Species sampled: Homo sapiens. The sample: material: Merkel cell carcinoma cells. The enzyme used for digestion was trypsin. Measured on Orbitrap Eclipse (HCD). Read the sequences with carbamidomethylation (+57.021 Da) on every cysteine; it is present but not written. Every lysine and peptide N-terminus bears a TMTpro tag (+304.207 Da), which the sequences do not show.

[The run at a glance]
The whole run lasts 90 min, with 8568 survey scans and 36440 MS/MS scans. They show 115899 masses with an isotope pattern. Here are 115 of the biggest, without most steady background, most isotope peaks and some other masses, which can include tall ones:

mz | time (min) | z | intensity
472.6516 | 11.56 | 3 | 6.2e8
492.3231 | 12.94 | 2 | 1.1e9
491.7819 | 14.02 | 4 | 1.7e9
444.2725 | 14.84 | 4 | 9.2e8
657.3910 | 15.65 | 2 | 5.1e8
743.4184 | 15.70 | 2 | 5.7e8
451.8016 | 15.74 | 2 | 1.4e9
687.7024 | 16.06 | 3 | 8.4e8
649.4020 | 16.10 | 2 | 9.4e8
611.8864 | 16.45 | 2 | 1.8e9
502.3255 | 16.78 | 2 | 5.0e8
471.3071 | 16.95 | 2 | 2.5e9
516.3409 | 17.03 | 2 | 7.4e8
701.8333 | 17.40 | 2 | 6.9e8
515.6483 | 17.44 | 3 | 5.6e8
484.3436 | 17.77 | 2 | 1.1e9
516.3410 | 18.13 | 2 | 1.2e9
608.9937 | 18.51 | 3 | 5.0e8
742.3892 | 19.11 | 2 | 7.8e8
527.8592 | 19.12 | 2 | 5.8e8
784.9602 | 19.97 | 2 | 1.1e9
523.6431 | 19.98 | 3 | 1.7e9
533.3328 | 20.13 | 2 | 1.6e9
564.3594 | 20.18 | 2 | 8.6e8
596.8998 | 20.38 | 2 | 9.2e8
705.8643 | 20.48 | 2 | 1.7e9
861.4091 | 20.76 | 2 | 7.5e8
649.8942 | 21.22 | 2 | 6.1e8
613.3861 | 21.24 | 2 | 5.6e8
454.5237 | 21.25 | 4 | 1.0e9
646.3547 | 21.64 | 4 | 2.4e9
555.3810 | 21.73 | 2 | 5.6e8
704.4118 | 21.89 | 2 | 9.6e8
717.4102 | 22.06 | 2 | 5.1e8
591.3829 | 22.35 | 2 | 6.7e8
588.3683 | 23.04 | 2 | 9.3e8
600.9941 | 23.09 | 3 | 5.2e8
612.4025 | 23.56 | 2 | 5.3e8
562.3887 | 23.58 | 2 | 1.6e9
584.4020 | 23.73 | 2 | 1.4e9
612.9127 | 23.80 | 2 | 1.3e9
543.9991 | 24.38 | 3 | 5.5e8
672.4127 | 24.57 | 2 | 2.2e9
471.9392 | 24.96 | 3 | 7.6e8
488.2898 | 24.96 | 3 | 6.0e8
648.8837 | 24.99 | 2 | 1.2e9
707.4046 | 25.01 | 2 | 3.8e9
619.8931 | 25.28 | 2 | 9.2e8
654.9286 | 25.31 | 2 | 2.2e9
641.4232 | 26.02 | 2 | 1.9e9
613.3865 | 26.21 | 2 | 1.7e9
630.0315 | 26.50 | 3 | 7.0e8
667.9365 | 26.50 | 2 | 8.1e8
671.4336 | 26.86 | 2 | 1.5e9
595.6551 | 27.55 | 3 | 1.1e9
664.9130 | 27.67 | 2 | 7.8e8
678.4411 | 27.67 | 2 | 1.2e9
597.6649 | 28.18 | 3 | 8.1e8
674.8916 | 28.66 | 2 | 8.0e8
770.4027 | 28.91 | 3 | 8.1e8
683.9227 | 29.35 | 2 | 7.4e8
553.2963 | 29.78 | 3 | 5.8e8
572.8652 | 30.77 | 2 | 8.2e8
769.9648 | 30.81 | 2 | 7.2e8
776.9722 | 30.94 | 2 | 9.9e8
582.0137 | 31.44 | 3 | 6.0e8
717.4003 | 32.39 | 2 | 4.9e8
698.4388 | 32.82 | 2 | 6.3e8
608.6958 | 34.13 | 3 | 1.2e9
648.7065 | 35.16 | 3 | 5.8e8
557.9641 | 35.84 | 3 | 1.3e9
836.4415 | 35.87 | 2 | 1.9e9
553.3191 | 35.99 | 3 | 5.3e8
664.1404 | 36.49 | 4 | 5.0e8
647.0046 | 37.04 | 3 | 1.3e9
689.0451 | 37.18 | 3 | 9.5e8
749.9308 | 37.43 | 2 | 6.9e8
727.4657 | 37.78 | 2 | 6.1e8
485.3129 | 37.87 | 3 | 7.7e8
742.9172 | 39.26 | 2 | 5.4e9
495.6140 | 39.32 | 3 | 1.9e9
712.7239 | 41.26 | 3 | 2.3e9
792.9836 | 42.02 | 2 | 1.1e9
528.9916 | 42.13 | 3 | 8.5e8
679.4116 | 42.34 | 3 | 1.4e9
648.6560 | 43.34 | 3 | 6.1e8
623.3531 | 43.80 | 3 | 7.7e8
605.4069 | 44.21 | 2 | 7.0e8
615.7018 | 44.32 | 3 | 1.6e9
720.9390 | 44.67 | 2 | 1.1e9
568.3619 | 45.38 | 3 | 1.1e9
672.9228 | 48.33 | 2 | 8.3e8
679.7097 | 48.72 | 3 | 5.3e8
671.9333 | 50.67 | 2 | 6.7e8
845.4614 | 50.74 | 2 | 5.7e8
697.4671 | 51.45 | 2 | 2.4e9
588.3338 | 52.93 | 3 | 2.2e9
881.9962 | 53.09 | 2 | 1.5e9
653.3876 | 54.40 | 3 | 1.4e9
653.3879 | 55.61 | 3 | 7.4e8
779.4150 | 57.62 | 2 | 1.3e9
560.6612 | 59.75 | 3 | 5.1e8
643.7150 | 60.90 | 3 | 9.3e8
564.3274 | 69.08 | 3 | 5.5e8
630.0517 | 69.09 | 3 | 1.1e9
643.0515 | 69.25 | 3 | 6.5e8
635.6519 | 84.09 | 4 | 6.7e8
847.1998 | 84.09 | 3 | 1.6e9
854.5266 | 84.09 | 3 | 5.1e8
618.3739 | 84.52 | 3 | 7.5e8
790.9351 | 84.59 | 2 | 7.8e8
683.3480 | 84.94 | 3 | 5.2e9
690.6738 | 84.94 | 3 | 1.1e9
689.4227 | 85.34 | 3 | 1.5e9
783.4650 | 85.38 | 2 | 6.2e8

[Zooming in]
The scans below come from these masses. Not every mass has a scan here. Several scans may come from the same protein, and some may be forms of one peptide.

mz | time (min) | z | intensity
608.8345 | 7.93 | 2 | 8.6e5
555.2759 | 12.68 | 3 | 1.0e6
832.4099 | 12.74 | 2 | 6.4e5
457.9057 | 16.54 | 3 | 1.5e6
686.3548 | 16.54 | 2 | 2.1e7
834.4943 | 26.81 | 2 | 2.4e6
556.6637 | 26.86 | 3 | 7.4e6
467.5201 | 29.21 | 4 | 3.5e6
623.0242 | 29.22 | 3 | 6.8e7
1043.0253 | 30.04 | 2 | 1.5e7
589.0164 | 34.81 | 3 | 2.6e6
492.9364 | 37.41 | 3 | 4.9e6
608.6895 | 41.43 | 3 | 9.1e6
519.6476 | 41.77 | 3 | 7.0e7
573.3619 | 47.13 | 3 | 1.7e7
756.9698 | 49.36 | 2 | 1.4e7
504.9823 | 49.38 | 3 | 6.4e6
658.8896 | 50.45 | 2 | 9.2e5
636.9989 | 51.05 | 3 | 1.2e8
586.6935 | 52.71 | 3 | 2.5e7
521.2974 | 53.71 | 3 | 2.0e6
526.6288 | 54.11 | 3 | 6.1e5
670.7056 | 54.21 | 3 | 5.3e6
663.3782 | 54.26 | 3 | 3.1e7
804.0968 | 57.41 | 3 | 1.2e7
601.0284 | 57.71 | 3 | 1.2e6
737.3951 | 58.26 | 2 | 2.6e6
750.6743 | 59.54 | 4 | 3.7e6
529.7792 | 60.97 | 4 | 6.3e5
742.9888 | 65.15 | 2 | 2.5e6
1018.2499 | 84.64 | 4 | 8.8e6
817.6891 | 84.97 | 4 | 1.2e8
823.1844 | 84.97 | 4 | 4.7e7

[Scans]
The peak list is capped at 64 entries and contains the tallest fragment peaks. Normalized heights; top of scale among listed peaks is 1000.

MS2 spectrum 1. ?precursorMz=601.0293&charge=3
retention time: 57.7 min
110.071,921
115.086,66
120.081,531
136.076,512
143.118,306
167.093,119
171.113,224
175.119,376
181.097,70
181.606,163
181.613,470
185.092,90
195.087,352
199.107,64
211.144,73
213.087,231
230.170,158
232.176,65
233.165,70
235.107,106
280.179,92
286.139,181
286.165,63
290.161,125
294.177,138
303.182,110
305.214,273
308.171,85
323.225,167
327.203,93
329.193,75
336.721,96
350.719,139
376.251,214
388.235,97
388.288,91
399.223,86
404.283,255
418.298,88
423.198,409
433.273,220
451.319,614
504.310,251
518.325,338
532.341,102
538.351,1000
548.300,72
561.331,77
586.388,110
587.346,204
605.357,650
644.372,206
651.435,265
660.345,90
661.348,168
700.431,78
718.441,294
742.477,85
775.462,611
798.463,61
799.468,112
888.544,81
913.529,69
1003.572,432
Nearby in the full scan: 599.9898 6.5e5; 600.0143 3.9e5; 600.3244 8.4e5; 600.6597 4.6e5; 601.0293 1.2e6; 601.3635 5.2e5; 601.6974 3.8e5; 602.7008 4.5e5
Candidate: QATIGIDFLSK
Probability correct: 0.99
Interpreted peaks: 451.319: y1 +K, 538.351: y2 +S, 651.435: y3 +L, 913.529: y5 +DF, 433.273: b1 +Q, 504.310: b2 +A, 605.357: b3 +T, 718.441: b4 +I, 775.462: b5 +G, 888.544: b6 +I, 1003.572: b7 +D, 587.346: b3-H2O, 700.431: b4-H2O, 286.139: GID internal, 399.223: IGID internal, 120.081: immonium F, 305.214: tag ion

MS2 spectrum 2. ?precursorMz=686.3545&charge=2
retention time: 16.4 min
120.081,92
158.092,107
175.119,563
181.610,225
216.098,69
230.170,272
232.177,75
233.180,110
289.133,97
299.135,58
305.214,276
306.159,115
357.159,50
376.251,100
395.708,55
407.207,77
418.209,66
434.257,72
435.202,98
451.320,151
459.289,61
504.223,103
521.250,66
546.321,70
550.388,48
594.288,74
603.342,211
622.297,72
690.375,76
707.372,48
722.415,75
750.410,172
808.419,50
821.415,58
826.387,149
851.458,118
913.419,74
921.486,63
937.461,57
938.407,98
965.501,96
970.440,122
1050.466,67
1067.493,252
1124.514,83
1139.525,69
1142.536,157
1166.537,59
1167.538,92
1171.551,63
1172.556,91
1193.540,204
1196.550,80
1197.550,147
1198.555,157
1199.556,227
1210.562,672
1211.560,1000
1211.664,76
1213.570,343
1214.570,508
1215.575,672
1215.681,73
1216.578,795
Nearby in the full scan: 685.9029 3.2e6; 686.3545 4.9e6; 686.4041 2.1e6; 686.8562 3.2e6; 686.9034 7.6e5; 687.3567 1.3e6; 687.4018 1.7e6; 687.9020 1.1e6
Candidate: PGSGFTNTMR
Probability correct: 0.99
Interpreted peaks: 175.119: y1 +R, 306.159: y2 +M, 407.207: y3 +T, 521.250: y4 +N, 622.297: y5 +T, 826.387: y7 +GF, 913.419: y8 +S, 970.440: y9 +G, 459.289: b2 +PG, 546.321: b3 +S, 603.342: b4 +G, 750.410: b5 +F, 851.458: b6 +T, 965.501: b7 +N, 158.092: y1-NH3, 289.133: y2-NH3, 504.223: y4-NH3, 722.415: a5, 120.081: immonium F, 305.214: tag ion

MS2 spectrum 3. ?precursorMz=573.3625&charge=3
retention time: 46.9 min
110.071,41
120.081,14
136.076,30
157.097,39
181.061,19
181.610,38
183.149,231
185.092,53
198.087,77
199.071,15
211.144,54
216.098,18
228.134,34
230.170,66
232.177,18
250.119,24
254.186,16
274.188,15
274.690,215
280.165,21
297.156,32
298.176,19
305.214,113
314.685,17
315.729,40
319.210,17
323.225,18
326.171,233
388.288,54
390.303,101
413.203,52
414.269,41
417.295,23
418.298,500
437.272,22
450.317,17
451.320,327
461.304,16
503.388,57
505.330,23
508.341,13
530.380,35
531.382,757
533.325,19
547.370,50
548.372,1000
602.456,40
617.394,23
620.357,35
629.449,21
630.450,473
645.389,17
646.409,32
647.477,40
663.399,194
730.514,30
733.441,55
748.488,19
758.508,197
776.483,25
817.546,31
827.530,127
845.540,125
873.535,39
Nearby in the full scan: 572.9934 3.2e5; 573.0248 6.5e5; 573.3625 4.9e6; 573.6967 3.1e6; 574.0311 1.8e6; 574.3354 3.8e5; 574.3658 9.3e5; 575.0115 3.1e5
Candidate: LIVQSPIDPK
Probability correct: 0.99
Interpreted peaks: 451.320: y1 +K, 548.372: y2 +P, 274.690: y2++, 663.399: y3 +D, 776.483: y4 +I, 873.535: y5 +P, 437.272: y5++, 418.298: b1 +L, 531.382: b2 +I, 630.450: b3 +V, 758.508: b4 +Q, 845.540: b5 +S, 645.389: y3-H2O, 827.530: b5-H2O, 390.303: a1, 503.388: a2, 602.456: a3, 730.514: a4, 817.546: a5, 157.097: SP-CO internal, 183.149: PI-CO internal, 185.092: SP internal, 198.087: QS-H2O internal, 211.144: PI internal, 216.098: QS internal, 228.134: VQ internal, 280.165: SPI-H2O internal, 298.176: SPI internal, 326.171: PID internal, 413.203: SPID internal, 305.214: tag ion

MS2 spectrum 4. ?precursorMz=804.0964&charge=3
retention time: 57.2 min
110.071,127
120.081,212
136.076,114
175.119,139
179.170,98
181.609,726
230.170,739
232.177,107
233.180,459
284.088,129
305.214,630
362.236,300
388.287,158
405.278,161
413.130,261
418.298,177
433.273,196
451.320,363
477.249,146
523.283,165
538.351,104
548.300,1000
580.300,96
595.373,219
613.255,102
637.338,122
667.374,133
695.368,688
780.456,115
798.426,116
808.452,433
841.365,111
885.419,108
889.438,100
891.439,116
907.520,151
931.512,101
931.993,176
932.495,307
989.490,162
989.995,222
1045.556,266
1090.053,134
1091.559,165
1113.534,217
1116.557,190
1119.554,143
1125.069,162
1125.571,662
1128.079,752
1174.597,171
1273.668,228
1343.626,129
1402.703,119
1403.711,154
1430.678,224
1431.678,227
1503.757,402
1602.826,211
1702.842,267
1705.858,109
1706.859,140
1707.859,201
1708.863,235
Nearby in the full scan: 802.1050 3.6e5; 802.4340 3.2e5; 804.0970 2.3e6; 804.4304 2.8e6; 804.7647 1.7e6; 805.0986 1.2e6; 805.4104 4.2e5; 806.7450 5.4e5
Candidate: no confident match

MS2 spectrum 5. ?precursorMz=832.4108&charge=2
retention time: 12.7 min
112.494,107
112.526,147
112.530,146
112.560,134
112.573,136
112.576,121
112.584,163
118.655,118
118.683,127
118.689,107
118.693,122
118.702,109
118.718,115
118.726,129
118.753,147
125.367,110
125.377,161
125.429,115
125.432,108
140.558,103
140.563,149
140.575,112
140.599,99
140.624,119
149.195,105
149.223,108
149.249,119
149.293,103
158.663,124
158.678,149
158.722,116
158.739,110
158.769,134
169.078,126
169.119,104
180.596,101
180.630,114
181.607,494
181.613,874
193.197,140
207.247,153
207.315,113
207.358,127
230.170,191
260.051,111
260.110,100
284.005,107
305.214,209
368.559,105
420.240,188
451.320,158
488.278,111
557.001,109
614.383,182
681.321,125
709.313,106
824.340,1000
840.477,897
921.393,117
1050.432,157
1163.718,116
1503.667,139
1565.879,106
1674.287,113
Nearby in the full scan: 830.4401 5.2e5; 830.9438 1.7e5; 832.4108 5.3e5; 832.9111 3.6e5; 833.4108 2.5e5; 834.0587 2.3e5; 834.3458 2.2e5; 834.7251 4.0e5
Candidate: DCEDPEYK
Probability correct: 0.99
Interpreted peaks: 451.320: y1 +K, 614.383: y2 +Y, 840.477: y4 +PE, 420.240: b1 +D, 709.313: b3 +CE, 824.340: b4 +D, 921.393: b5 +P, 1050.432: b6 +E, 681.321: a3, 305.214: tag ion

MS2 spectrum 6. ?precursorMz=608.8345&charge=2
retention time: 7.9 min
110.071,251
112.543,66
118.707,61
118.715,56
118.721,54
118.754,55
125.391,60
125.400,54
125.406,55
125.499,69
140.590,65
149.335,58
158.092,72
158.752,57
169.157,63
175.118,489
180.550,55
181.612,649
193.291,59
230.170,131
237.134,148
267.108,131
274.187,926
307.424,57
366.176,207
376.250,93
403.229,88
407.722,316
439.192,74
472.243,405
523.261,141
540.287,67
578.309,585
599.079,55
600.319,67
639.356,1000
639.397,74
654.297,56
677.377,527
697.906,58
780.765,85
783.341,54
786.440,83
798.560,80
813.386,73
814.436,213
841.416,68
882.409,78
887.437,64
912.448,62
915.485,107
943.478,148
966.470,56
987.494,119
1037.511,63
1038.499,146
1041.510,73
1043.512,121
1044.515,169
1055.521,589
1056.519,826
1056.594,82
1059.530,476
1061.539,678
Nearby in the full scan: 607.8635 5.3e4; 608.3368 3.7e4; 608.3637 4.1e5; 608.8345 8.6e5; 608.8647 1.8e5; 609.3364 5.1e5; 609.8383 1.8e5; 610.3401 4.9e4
Candidate: ASDVHEVR
Probability correct: 0.99
Interpreted peaks: 175.118: y1 +R, 274.187: y2 +V, 403.229: y3 +E, 540.287: y4 +H, 639.356: y5 +V, 841.416: y7 +SD, 376.250: b1 +A, 578.309: b3 +SD, 677.377: b4 +V, 814.436: b5 +H, 407.722: b5++, 943.478: b6 +E, 472.243: b6++, 158.092: y1-NH3, 523.261: y4-NH3, 786.440: a5, 915.485: a6, 600.319: p-NH3++, 237.134: VH internal, 267.108: HE internal, 366.176: VHE internal, 439.192: SDVH internal, 110.071: immonium H

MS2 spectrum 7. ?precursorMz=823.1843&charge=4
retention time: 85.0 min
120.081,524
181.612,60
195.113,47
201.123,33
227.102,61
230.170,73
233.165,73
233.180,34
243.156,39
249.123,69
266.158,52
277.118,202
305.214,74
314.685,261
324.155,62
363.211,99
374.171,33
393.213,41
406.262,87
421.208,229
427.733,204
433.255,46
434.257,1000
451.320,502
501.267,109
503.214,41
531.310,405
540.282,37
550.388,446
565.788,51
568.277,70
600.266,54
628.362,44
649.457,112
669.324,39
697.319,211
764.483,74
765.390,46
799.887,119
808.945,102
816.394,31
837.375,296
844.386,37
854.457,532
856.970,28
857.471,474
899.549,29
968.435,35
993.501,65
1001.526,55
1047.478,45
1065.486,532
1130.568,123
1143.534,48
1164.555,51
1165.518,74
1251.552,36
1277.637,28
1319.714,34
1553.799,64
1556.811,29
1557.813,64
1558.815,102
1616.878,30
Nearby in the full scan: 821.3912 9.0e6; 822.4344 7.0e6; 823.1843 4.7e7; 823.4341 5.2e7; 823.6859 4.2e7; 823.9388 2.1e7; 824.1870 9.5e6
Candidate: EPPPEFEFIADPPSISAFDLDVVK + a sodium ion in place of a proton (+21.982 Da) (site open)
Probability correct: 0.90
Interpreted peaks: 451.320: y1 +K, 550.388: y2 +V, 649.457: y3 +V, 764.483: y4 +D, 1319.714: y9, 1616.878: y12 +PSI, 808.945: y12++, 857.471: y13++ +P, 434.257: b1 +E, 531.310: b2 +P, 628.362: b3 +P, 854.457: b5 +PE, 1001.526: b6 +F, 1130.568: b7 +E, 1277.637: b8 +F, 406.262: a1, 195.113: PP internal, 201.123: SI internal, 227.102: PE internal, 249.123: EF-CO internal, 277.118: EF internal, 324.155: PPE internal, 374.171: PEF internal, 421.208: PPPE internal, 503.214: PEFE internal, 568.277: PPPEF internal, 600.266: PPEFE internal, 697.319: PPPEFE internal, 120.081: immonium F, 305.214: tag ion

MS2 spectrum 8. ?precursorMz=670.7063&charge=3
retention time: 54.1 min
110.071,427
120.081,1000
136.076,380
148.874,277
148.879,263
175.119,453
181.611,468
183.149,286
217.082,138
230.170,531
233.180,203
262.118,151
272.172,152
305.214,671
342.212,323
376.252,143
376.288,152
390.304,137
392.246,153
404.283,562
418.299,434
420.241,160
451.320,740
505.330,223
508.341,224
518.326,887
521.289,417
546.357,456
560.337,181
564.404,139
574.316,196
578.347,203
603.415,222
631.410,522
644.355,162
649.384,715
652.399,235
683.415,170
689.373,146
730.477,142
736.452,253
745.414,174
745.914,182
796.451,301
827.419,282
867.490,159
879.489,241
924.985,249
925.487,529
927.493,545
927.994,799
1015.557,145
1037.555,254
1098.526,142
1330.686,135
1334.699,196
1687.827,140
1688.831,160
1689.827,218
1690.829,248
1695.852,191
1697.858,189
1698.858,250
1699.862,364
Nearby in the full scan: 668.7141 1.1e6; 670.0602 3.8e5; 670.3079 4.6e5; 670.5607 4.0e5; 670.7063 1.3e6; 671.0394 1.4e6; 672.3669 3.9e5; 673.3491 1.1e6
Candidate: no confident match

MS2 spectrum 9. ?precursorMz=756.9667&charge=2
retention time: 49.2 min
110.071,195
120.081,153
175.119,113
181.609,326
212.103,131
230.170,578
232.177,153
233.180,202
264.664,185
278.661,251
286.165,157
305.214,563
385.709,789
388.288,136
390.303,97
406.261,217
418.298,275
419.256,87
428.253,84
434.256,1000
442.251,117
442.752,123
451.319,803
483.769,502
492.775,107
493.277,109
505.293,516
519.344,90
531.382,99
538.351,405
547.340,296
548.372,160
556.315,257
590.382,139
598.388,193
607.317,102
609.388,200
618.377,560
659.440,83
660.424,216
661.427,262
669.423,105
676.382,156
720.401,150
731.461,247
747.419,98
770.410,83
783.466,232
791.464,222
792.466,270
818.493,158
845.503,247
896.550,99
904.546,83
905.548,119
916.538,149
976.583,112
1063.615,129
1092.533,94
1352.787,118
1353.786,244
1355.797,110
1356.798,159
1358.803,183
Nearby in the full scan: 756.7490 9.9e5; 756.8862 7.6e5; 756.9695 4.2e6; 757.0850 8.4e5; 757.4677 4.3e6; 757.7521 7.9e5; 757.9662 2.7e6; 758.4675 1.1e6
Candidate: EILMIASK
Probability correct: 0.99
Interpreted peaks: 451.319: y1 +K, 538.351: y2 +S, 609.388: y3 +A, 434.256: b1 +E, 547.340: b2 +I, 660.424: b3 +L, 791.464: b4 +M, 904.546: b5 +I, 406.261: a1, 519.344: a2, 305.214: tag ion

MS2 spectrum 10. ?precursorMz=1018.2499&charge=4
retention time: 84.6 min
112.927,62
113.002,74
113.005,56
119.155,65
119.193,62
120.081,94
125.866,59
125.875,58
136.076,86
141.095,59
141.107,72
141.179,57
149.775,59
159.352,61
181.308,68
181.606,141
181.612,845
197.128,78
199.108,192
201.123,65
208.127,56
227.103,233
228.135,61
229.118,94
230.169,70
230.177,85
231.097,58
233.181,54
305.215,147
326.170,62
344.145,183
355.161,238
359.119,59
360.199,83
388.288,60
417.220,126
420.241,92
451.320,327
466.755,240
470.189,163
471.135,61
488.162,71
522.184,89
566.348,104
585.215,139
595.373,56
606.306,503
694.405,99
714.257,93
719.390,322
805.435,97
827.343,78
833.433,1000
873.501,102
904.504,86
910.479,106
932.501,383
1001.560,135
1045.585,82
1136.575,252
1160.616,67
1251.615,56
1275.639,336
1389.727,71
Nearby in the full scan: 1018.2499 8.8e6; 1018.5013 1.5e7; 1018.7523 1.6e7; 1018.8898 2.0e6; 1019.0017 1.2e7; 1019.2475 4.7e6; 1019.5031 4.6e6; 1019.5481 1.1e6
Candidate: DGELNVLDDILTEVPEQDDELYNPESEQDK
Probability correct: 0.90
Interpreted peaks: 451.320: y1 +K, 566.348: y2 +D, 694.405: y3 +Q, 910.479: y5 +SE, 1136.575: y7 +PE, 420.241: b1 +D, 606.306: b3 +GE, 719.390: b4 +L, 833.433: b5 +N, 932.501: b6 +V, 1045.585: b7 +L, 1160.616: b8 +D, 1275.639: b9 +D, 805.435: y4-H2O, 904.504: a6, 197.128: VP internal, 199.108: PE-CO internal, 201.123: LD-CO internal, 227.103: PE internal, 228.135: LN internal, 229.118: LD internal, 231.097: TE internal, 326.170: EVP internal, 344.145: LDD internal, 355.161: PEQ internal, 359.119: QDD internal, 470.189: PEQD internal, 488.162: EQDD internal, 585.215: PEQDD internal, 714.257: PEQDDE internal, 136.076: immonium Y, 305.215: tag ion

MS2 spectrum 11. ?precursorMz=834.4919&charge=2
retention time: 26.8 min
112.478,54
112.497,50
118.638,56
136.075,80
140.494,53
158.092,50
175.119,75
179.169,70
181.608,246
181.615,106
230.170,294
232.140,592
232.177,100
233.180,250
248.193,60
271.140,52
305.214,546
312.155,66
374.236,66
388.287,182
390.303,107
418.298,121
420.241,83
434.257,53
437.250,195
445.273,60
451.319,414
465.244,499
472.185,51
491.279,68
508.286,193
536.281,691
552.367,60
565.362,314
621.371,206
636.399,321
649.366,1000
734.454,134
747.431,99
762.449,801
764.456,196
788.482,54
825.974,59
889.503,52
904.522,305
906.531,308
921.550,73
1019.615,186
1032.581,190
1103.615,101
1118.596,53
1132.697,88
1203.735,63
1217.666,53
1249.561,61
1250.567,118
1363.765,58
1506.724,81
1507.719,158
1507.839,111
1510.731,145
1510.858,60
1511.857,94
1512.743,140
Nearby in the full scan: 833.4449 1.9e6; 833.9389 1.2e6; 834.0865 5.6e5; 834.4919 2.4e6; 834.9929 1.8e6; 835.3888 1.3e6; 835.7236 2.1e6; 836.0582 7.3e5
Candidate: CALLAAQANK
Probability correct: 0.99
Interpreted peaks: 451.319: y1 +K, 565.362: y2 +N, 636.399: y3 +A, 764.456: y4 +Q, 906.531: y6 +AA, 1019.615: y7 +L, 1132.697: y8 +L, 1203.735: y9 +A, 465.244: b1 +C, 536.281: b2 +A, 649.366: b3 +L, 762.449: b4 +L, 904.522: b6 +AA, 1032.581: b7 +Q, 1103.615: b8 +A, 1217.666: b9 +N, 747.431: y4-NH3, 889.503: y6-NH3, 437.250: a1, 508.286: a2, 621.371: a3, 734.454: a4, 825.974: p-NH3++, 271.140: AAQ internal, 305.214: tag ion

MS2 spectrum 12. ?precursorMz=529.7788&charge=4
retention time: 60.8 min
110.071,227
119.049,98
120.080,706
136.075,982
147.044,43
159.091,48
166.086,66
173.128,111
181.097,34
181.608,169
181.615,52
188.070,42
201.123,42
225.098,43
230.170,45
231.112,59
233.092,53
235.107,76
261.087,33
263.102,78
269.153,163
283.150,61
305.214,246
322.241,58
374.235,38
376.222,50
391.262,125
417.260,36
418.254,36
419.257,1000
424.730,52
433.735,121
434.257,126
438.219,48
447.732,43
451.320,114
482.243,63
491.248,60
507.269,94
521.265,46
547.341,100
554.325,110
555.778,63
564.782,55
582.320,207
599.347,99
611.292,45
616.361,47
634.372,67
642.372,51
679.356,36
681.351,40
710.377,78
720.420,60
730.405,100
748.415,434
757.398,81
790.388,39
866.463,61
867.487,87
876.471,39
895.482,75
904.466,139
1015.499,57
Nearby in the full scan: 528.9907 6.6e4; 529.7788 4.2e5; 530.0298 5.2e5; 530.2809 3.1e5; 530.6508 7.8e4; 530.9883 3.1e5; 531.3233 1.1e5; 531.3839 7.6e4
Candidate: unknown

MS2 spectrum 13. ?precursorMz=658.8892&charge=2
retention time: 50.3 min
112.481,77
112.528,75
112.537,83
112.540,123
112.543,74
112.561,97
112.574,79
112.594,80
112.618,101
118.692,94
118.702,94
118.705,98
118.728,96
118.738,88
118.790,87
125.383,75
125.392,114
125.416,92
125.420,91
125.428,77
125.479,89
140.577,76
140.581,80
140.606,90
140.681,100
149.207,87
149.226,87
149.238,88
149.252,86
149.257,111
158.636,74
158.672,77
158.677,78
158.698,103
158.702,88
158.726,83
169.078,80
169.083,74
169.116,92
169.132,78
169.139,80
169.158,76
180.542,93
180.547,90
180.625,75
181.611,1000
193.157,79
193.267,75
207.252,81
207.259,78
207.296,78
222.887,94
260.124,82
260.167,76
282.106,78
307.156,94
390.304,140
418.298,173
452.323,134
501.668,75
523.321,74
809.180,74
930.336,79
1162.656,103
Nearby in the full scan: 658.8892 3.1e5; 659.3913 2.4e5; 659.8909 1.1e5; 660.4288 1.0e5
Candidate: no reliable match

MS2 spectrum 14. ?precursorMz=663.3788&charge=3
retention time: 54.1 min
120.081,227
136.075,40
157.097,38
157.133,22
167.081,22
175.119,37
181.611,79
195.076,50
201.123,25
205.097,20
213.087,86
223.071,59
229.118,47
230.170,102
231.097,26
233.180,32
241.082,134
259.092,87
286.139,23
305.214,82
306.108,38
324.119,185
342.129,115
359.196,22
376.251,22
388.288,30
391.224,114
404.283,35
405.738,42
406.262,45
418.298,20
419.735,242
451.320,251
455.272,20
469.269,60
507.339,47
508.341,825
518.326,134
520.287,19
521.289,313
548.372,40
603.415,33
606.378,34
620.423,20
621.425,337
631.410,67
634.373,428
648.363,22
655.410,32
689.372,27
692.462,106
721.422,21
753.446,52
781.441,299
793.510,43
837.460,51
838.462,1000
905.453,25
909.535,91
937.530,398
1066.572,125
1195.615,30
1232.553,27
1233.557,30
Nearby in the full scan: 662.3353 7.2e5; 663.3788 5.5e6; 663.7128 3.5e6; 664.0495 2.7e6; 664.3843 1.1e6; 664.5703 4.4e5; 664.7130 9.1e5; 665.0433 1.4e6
Candidate: TDIFGVEETAIGK
Probability correct: 0.99
Interpreted peaks: 451.320: y1 +K, 508.341: y2 +G, 621.425: y3 +I, 692.462: y4 +A, 793.510: y5 +T, 406.262: b1 +T, 521.289: b2 +D, 634.373: b3 +I, 781.441: b4 +F, 838.462: b5 +G, 937.530: b6 +V, 1066.572: b7 +E, 1195.615: b8 +E, 603.415: y3-H2O, 606.378: a3, 753.446: a4, 909.535: a6, 157.097: GV internal, 201.123: DI-CO internal, 205.097: FG internal, 213.087: ET-H2O internal, 229.118: DI internal, 231.097: ET internal, 241.082: EE-H2O internal, 259.092: EE internal, 286.139: GVE internal, 120.081: immonium F, 305.214: tag ion

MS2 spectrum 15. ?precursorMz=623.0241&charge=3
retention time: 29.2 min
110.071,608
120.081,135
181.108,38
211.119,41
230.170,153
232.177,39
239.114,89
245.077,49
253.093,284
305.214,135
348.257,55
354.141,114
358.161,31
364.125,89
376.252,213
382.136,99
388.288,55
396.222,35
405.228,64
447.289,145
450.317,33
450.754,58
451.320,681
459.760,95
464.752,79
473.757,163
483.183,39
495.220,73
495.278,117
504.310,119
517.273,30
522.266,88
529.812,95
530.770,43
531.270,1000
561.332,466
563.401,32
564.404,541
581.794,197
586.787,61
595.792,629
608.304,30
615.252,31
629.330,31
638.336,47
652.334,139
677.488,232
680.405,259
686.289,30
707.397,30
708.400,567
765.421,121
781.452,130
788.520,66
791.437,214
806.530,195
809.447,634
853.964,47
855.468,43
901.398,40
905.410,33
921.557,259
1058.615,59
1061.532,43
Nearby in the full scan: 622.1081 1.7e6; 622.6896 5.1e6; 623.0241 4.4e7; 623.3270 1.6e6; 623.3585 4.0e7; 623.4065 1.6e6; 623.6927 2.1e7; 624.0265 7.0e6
Candidate: AAGGFTHDELLK
Probability correct: 0.99
Interpreted peaks: 451.320: y1 +K, 564.404: y2 +L, 677.488: y3 +L, 806.530: y4 +E, 921.557: y5 +D, 1058.615: y6 +H, 529.812: y6++, 376.252: b1 +A, 447.289: b2 +A, 504.310: b3 +G, 561.332: b4 +G, 708.400: b5 +F, 809.447: b6 +T, 473.757: b7++ +H, 1061.532: b8 +D, 531.270: b8++, 595.792: b9++ +E, 652.334: b10++ +L, 788.520: y4-H2O, 791.437: b6-H2O, 464.752: b7-H2O++, 522.266: b8-H2O++, 586.787: b9-H2O++, 348.257: a1, 680.405: a5, 781.452: a6, 211.119: TH-CO internal, 239.114: TH internal, 245.077: DE internal, 253.093: HD internal, 354.141: THD internal, 358.161: DEL internal, 364.125: HDE-H2O internal, 382.136: HDE internal, 483.183: THDE internal, 495.220: HDEL internal, 110.071: immonium H, 120.081: immonium F, 305.214: tag ion

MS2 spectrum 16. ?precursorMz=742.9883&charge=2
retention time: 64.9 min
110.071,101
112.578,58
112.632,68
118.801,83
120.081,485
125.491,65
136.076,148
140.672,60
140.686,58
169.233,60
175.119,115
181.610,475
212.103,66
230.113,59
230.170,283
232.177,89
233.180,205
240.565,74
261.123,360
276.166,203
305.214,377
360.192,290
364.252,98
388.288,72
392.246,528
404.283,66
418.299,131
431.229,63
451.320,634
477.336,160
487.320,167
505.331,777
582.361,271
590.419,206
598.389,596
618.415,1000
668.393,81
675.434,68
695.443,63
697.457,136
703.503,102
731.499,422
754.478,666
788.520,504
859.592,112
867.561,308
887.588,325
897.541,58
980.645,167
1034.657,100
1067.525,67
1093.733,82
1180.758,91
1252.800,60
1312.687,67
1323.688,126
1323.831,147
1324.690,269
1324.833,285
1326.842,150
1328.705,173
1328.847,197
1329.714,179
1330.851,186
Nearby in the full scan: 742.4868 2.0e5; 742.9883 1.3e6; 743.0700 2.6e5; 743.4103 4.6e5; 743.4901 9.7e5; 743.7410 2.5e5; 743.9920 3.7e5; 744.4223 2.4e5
Candidate: SLLIGVFK
Probability correct: 0.99
Interpreted peaks: 451.320: y1 +K, 598.389: y2 +F, 697.457: y3 +V, 754.478: y4 +G, 867.561: y5 +I, 980.645: y6 +L, 1093.733: y7 +L, 392.246: b1 +S, 505.331: b2 +L, 618.415: b3 +L, 731.499: b4 +I, 788.520: b5 +G, 887.588: b6 +V, 1034.657: b7 +F, 487.320: b2-H2O, 364.252: a1, 477.336: a2, 590.419: a3, 703.503: a4, 859.592: a6, 120.081: immonium F, 305.214: tag ion

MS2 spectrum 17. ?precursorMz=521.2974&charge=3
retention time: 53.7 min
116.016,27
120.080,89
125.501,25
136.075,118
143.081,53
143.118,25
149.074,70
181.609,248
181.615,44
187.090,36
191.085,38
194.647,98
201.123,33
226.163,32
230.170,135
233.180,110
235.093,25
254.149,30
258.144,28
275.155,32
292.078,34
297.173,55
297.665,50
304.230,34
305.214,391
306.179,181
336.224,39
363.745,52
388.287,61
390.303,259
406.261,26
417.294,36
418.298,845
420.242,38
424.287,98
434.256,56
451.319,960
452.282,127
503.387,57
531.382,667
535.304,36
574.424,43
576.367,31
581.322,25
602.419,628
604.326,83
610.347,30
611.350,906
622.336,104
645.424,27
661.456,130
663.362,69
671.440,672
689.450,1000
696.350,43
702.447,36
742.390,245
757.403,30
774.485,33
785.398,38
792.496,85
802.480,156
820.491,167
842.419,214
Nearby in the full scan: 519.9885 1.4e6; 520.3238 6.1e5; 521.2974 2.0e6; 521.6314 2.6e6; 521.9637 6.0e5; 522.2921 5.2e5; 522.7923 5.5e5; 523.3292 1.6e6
Candidate: LLASMMCK
Probability correct: 0.99
Interpreted peaks: 451.319: y1 +K, 226.163: y1++, 611.350: y2 +C, 306.179: y2++, 742.390: y3 +M, 418.298: b1 +L, 531.382: b2 +L, 602.419: b3 +A, 689.450: b4 +S, 820.491: b5 +M, 297.665: y2-NH3++, 671.440: b4-H2O, 802.480: b5-H2O, 390.303: a1, 503.387: a2, 574.424: a3, 661.456: a4, 792.496: a5, 292.078: MC internal, 305.214: tag ion

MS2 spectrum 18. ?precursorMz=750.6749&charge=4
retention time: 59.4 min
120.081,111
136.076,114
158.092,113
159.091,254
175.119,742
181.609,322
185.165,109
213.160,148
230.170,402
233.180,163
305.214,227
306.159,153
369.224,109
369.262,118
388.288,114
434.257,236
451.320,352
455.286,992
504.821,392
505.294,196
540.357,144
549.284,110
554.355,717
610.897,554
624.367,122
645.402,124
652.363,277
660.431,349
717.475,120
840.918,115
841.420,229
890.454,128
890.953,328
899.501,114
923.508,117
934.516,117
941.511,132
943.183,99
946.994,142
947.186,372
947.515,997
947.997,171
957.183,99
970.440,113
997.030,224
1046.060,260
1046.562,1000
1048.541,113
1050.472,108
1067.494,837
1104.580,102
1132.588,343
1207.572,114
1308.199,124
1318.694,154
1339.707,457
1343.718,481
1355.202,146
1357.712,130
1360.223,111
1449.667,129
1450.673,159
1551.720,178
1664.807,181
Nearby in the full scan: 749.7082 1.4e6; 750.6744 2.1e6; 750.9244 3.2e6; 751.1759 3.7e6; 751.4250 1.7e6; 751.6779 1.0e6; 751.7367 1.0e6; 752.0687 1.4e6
Compared with scan 2, the neutral mass is about 1627.98 Da heavier. The peaks in common include scan 2's y1, y2 and y9.
Candidate: KGDVVIVLTGWRPGSGFTNTMR
Probability correct: 0.90
Interpreted peaks: 175.119: y1 +R, 306.159: y2 +M, 970.440: y9, 1067.494: y10 +P, 840.918: y15++, 890.454: y16++ +V, 946.994: y17++ +I, 1046.060: y19++ +VV, 369.262: b1++ +K, 455.286: b3++ +GD, 504.821: b4++ +V, 554.355: b5++ +V, 610.897: b6++ +I, 660.431: b7++ +V, 158.092: y1-NH3, 1050.472: y10-NH3, 1449.667: y13-NH3, 120.081: immonium F, 159.091: immonium W, 305.214: tag ion, 841.420: y15++ iso1, 1450.673: y13-NH3 iso1

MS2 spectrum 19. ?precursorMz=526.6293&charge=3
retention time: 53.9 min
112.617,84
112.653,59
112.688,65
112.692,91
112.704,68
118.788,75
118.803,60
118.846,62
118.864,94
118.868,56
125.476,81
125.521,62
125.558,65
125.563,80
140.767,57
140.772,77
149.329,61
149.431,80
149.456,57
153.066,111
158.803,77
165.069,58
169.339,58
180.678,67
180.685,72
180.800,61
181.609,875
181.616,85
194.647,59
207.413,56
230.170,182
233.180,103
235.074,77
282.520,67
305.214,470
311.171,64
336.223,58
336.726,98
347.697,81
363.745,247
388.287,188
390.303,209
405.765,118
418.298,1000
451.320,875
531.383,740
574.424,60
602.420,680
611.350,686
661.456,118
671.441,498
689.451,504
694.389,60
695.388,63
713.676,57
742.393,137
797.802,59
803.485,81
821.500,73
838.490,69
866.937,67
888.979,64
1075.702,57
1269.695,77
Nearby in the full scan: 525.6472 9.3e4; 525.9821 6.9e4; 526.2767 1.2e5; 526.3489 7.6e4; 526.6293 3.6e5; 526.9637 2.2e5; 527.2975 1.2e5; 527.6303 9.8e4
Relative to scan 17, this peptide measures about 16.00 Da heavier. Shared peaks include scan 17's b1, b2, b3, b4, y1, y2 and y3.
Candidate: LLASM(ox)MCK
Probability correct: 0.95
Interpreted peaks: 451.320: y1 +K, 611.350: y2 +C, 742.393: y3 +M, 418.298: b1 +L, 531.383: b2 +L, 602.420: b3 +A, 689.451: b4 +S, 671.441: b4-H2O, 390.303: a1, 574.424: a3, 661.456: a4, 235.074: SM(ox) internal, 305.214: tag ion

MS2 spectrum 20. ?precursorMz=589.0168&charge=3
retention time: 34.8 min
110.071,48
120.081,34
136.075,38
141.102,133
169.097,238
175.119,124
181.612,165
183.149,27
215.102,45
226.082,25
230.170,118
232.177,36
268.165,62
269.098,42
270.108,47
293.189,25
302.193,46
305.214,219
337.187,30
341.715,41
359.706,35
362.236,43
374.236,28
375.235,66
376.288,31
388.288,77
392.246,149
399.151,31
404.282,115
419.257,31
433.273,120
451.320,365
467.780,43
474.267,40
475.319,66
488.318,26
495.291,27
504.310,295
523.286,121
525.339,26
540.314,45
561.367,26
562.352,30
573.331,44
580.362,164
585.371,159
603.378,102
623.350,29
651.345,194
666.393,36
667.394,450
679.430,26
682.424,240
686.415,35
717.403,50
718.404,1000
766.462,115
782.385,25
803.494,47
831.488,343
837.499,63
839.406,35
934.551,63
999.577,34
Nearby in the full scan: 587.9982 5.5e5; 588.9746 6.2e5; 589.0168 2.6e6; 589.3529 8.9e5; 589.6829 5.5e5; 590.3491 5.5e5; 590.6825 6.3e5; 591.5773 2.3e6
Candidate: GAAVDLPAVSEK
Probability correct: 0.99
Interpreted peaks: 451.320: y1 +K, 580.362: y2 +E, 667.394: y3 +S, 766.462: y4 +V, 837.499: y5 +A, 419.257: y5++, 934.551: y6 +P, 467.780: y6++, 362.236: b1 +G, 433.273: b2 +A, 504.310: b3 +A, 603.378: b4 +V, 718.404: b5 +D, 831.488: b6 +L, 999.577: b8 +PA, 562.352: y2-H2O, 585.371: b4-H2O, 803.494: a6, 141.102: PA-CO internal, 169.097: PA internal, 215.102: VD internal, 268.165: PAV internal, 305.214: tag ion

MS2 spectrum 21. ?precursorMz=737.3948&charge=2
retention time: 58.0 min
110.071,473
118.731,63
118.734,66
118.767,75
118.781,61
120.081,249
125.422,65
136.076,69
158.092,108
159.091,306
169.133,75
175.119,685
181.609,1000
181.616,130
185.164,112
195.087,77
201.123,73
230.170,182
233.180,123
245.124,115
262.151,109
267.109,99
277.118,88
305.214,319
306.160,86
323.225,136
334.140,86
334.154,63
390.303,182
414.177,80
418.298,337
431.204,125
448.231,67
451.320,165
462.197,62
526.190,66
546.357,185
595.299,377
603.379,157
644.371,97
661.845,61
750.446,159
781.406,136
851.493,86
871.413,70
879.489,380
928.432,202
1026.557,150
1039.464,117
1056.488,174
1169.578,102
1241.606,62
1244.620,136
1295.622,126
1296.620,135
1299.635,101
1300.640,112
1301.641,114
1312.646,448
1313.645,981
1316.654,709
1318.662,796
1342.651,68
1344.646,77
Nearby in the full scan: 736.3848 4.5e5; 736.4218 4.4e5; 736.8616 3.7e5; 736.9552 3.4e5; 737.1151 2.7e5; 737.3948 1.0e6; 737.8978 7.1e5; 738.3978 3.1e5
Candidate: LQGFEFWSR
Probability correct: 0.99
Interpreted peaks: 175.119: y1 +R, 262.151: y2 +S, 448.231: y3 +W, 595.299: y4 +F, 871.413: y6 +FE, 928.432: y7 +G, 1056.488: y8 +Q, 418.298: b1 +L, 546.357: b2 +Q, 603.379: b3 +G, 750.446: b4 +F, 879.489: b5 +E, 1026.557: b6 +F, 158.092: y1-NH3, 245.124: y2-NH3, 431.204: y3-NH3, 1039.464: y8-NH3, 390.303: a1, 851.493: a5, 334.140: GFE internal, 462.197: QGFE internal, 120.081: immonium F, 159.091: immonium W, 305.214: tag ion

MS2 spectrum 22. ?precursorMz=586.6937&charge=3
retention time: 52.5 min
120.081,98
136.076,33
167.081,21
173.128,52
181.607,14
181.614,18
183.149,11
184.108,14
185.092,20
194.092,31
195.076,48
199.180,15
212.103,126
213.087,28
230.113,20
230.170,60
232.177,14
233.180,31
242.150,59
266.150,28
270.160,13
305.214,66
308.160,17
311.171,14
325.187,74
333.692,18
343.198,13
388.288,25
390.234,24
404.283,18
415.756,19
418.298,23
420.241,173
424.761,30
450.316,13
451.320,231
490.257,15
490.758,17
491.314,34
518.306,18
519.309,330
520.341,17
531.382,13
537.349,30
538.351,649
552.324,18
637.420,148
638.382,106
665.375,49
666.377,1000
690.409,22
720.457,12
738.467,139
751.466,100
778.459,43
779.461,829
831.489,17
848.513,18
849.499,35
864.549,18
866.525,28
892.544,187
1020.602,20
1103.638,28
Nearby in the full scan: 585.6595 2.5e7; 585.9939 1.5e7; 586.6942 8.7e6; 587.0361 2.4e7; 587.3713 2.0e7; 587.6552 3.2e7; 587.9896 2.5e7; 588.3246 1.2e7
Candidate: DVFIIQTVSK
Probability correct: 0.99
Interpreted peaks: 451.320: y1 +K, 538.351: y2 +S, 637.420: y3 +V, 738.467: y4 +T, 866.525: y5 +Q, 420.241: b1 +D, 519.309: b2 +V, 666.377: b3 +F, 779.461: b4 +I, 892.544: b5 +I, 1020.602: b6 +Q, 520.341: y2-H2O, 720.457: y4-H2O, 848.513: y5-H2O, 849.499: y5-NH3, 424.761: y5-H2O++, 1103.638: b7-H2O, 491.314: a2, 638.382: a3, 751.466: a4, 864.549: a5, 212.103: QT-H2O internal, 230.113: QT internal, 242.150: IQ internal, 325.187: IQT-H2O internal, 343.198: IQT internal, 120.081: immonium F, 305.214: tag ion

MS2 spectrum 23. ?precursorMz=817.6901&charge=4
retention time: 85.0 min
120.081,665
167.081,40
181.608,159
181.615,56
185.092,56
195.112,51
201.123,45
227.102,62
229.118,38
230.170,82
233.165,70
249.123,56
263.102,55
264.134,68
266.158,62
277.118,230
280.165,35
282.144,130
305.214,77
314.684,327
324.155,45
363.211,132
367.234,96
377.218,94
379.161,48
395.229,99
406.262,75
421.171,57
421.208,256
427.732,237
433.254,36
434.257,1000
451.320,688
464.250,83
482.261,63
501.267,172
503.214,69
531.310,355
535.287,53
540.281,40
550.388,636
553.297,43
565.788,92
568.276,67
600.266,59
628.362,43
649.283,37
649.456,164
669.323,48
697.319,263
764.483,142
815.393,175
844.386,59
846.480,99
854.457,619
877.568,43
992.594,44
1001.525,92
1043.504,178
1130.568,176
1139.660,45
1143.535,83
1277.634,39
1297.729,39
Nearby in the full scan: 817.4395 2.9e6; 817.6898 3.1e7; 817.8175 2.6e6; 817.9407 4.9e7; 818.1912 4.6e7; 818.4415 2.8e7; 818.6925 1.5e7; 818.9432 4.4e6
Against scan 7, this peptide measures about 21.98 Da lighter. Shared peaks include that scan's b5, b6, b7, b8, y1, y2, y3 and y4. Moved by the same mass, divided by the ion's charge: that scan's y9 to 1297.729, y13++ to 846.480.
Candidate: EPPPEFEFIADPPSISAFDLDVVK
Probability correct: 0.99
Interpreted peaks: 451.320: y1 +K, 550.388: y2 +V, 649.456: y3 +V, 764.483: y4 +D, 877.568: y5 +L, 992.594: y6 +D, 1139.660: y7 +F, 1297.729: y9 +SA, 846.480: y13++, 434.257: b1 +E, 531.310: b2 +P, 628.362: b3 +P, 854.457: b5 +PE, 1001.525: b6 +F, 1130.568: b7 +E, 1277.634: b8 +F, 406.262: a1, 167.081: PS-H2O internal, 185.092: PS internal, 195.112: PP internal, 201.123: SI internal, 227.102: PE internal, 229.118: DL internal, 249.123: EF-CO internal, 263.102: FD internal, 264.134: PPS-H2O internal, 277.118: EF internal, 282.144: PPS internal, 324.155: PPE internal, 395.229: PPSI internal, 421.171: SAFD internal, 421.208: PPPE internal, 482.261: PPSIS internal, 503.214: PEFE internal, 553.297: PPSISA internal, 568.276: PPPEF internal, 600.266: PPEFE internal, 697.319: PPPEFE internal, 120.081: immonium F, 305.214: tag ion

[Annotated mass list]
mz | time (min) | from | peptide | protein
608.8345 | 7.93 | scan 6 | ASDVHEVR | PKM
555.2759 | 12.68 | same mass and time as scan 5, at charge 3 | DCEDPEYK | CHD8
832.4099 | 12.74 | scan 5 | DCEDPEYK | CHD8
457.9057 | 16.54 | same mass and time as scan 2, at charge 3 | PGSGFTNTMR | PKM
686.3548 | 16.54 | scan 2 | PGSGFTNTMR | PKM
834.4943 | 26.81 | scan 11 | CALLAAQANK | ANKFY1
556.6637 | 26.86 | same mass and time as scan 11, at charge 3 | CALLAAQANK | ANKFY1
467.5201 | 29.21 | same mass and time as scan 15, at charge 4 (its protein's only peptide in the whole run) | AAGGFTHDELLK | RRP1 (rests on one peptide)
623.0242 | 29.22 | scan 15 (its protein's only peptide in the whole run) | AAGGFTHDELLK | RRP1 (rests on one peptide)
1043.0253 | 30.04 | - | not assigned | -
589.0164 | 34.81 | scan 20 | GAAVDLPAVSEK | PKM
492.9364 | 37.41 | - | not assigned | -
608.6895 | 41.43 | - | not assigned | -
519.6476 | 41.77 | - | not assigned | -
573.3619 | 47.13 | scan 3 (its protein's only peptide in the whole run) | LIVQSPIDPK | TXNL4B (rests on one peptide)
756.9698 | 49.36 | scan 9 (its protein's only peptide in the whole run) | EILMIASK | SPTY2D1 (rests on one peptide)
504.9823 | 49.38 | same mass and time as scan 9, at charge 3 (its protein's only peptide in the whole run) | EILMIASK | SPTY2D1 (rests on one peptide)
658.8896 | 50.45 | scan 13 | not assigned | -
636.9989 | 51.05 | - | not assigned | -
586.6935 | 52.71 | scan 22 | DVFIIQTVSK | PRPSAP2
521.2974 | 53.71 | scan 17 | LLASMMCK | PRPSAP2
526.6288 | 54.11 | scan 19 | LLASM(ox)MCK | PRPSAP2
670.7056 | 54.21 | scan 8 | not assigned | -
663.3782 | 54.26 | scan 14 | TDIFGVEETAIGK | SF3A1
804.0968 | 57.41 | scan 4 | not assigned | -
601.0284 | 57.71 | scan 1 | QATIGIDFLSK | RAB6A (or a close relative)
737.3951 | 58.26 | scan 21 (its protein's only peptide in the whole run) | LQGFEFWSR | DUS1L (rests on one peptide)
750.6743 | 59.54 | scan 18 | KGDVVIVLTGWRPGSGFTNTMR | PKM
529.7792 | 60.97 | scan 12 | not assigned | -
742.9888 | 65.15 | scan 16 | SLLIGVFK | CHD8 (or a close relative)
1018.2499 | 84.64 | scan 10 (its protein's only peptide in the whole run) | DGELNVLDDILTEVPEQDDELYNPESEQDK | YTHDC1 (rests on one peptide)
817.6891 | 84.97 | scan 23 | EPPPEFEFIADPPSISAFDLDVVK | SF3A1
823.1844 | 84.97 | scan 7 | EPPPEFEFIADPPSISAFDLDVVK with a sodium ion in place of a proton (+21.982 Da); the site is not settled | SF3A1

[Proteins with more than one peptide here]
- Scans 2, 6, 18 and 20: 4 peptides of Pyruvate kinase PKM (PKM, P14618). These scans cover residues 213-224, 248-255 and 505-526 of its 531 residues.
- Scans 5 and 16: 2 peptides of Chromodomain-helicase-DNA-binding protein 8 (CHD8, Q9HCK8). These scans cover residues 1632-1639 and 1690-1697 of its 2581 residues. 1 of the peptides could also come from a close relative.
- Scans 7, 14 and 23: 2 peptides of Splicing factor 3A subunit 1 (SF3A1, Q15459). These scans cover residues 145-168 and 474-486 of its 793 residues.
- Scans 17, 19 and 22: 2 peptides of Phosphoribosyl pyrophosphate synthase-associated protein 2 (PRPSAP2, O60256). These scans cover residues 71-80 and 129-136 of its 369 residues.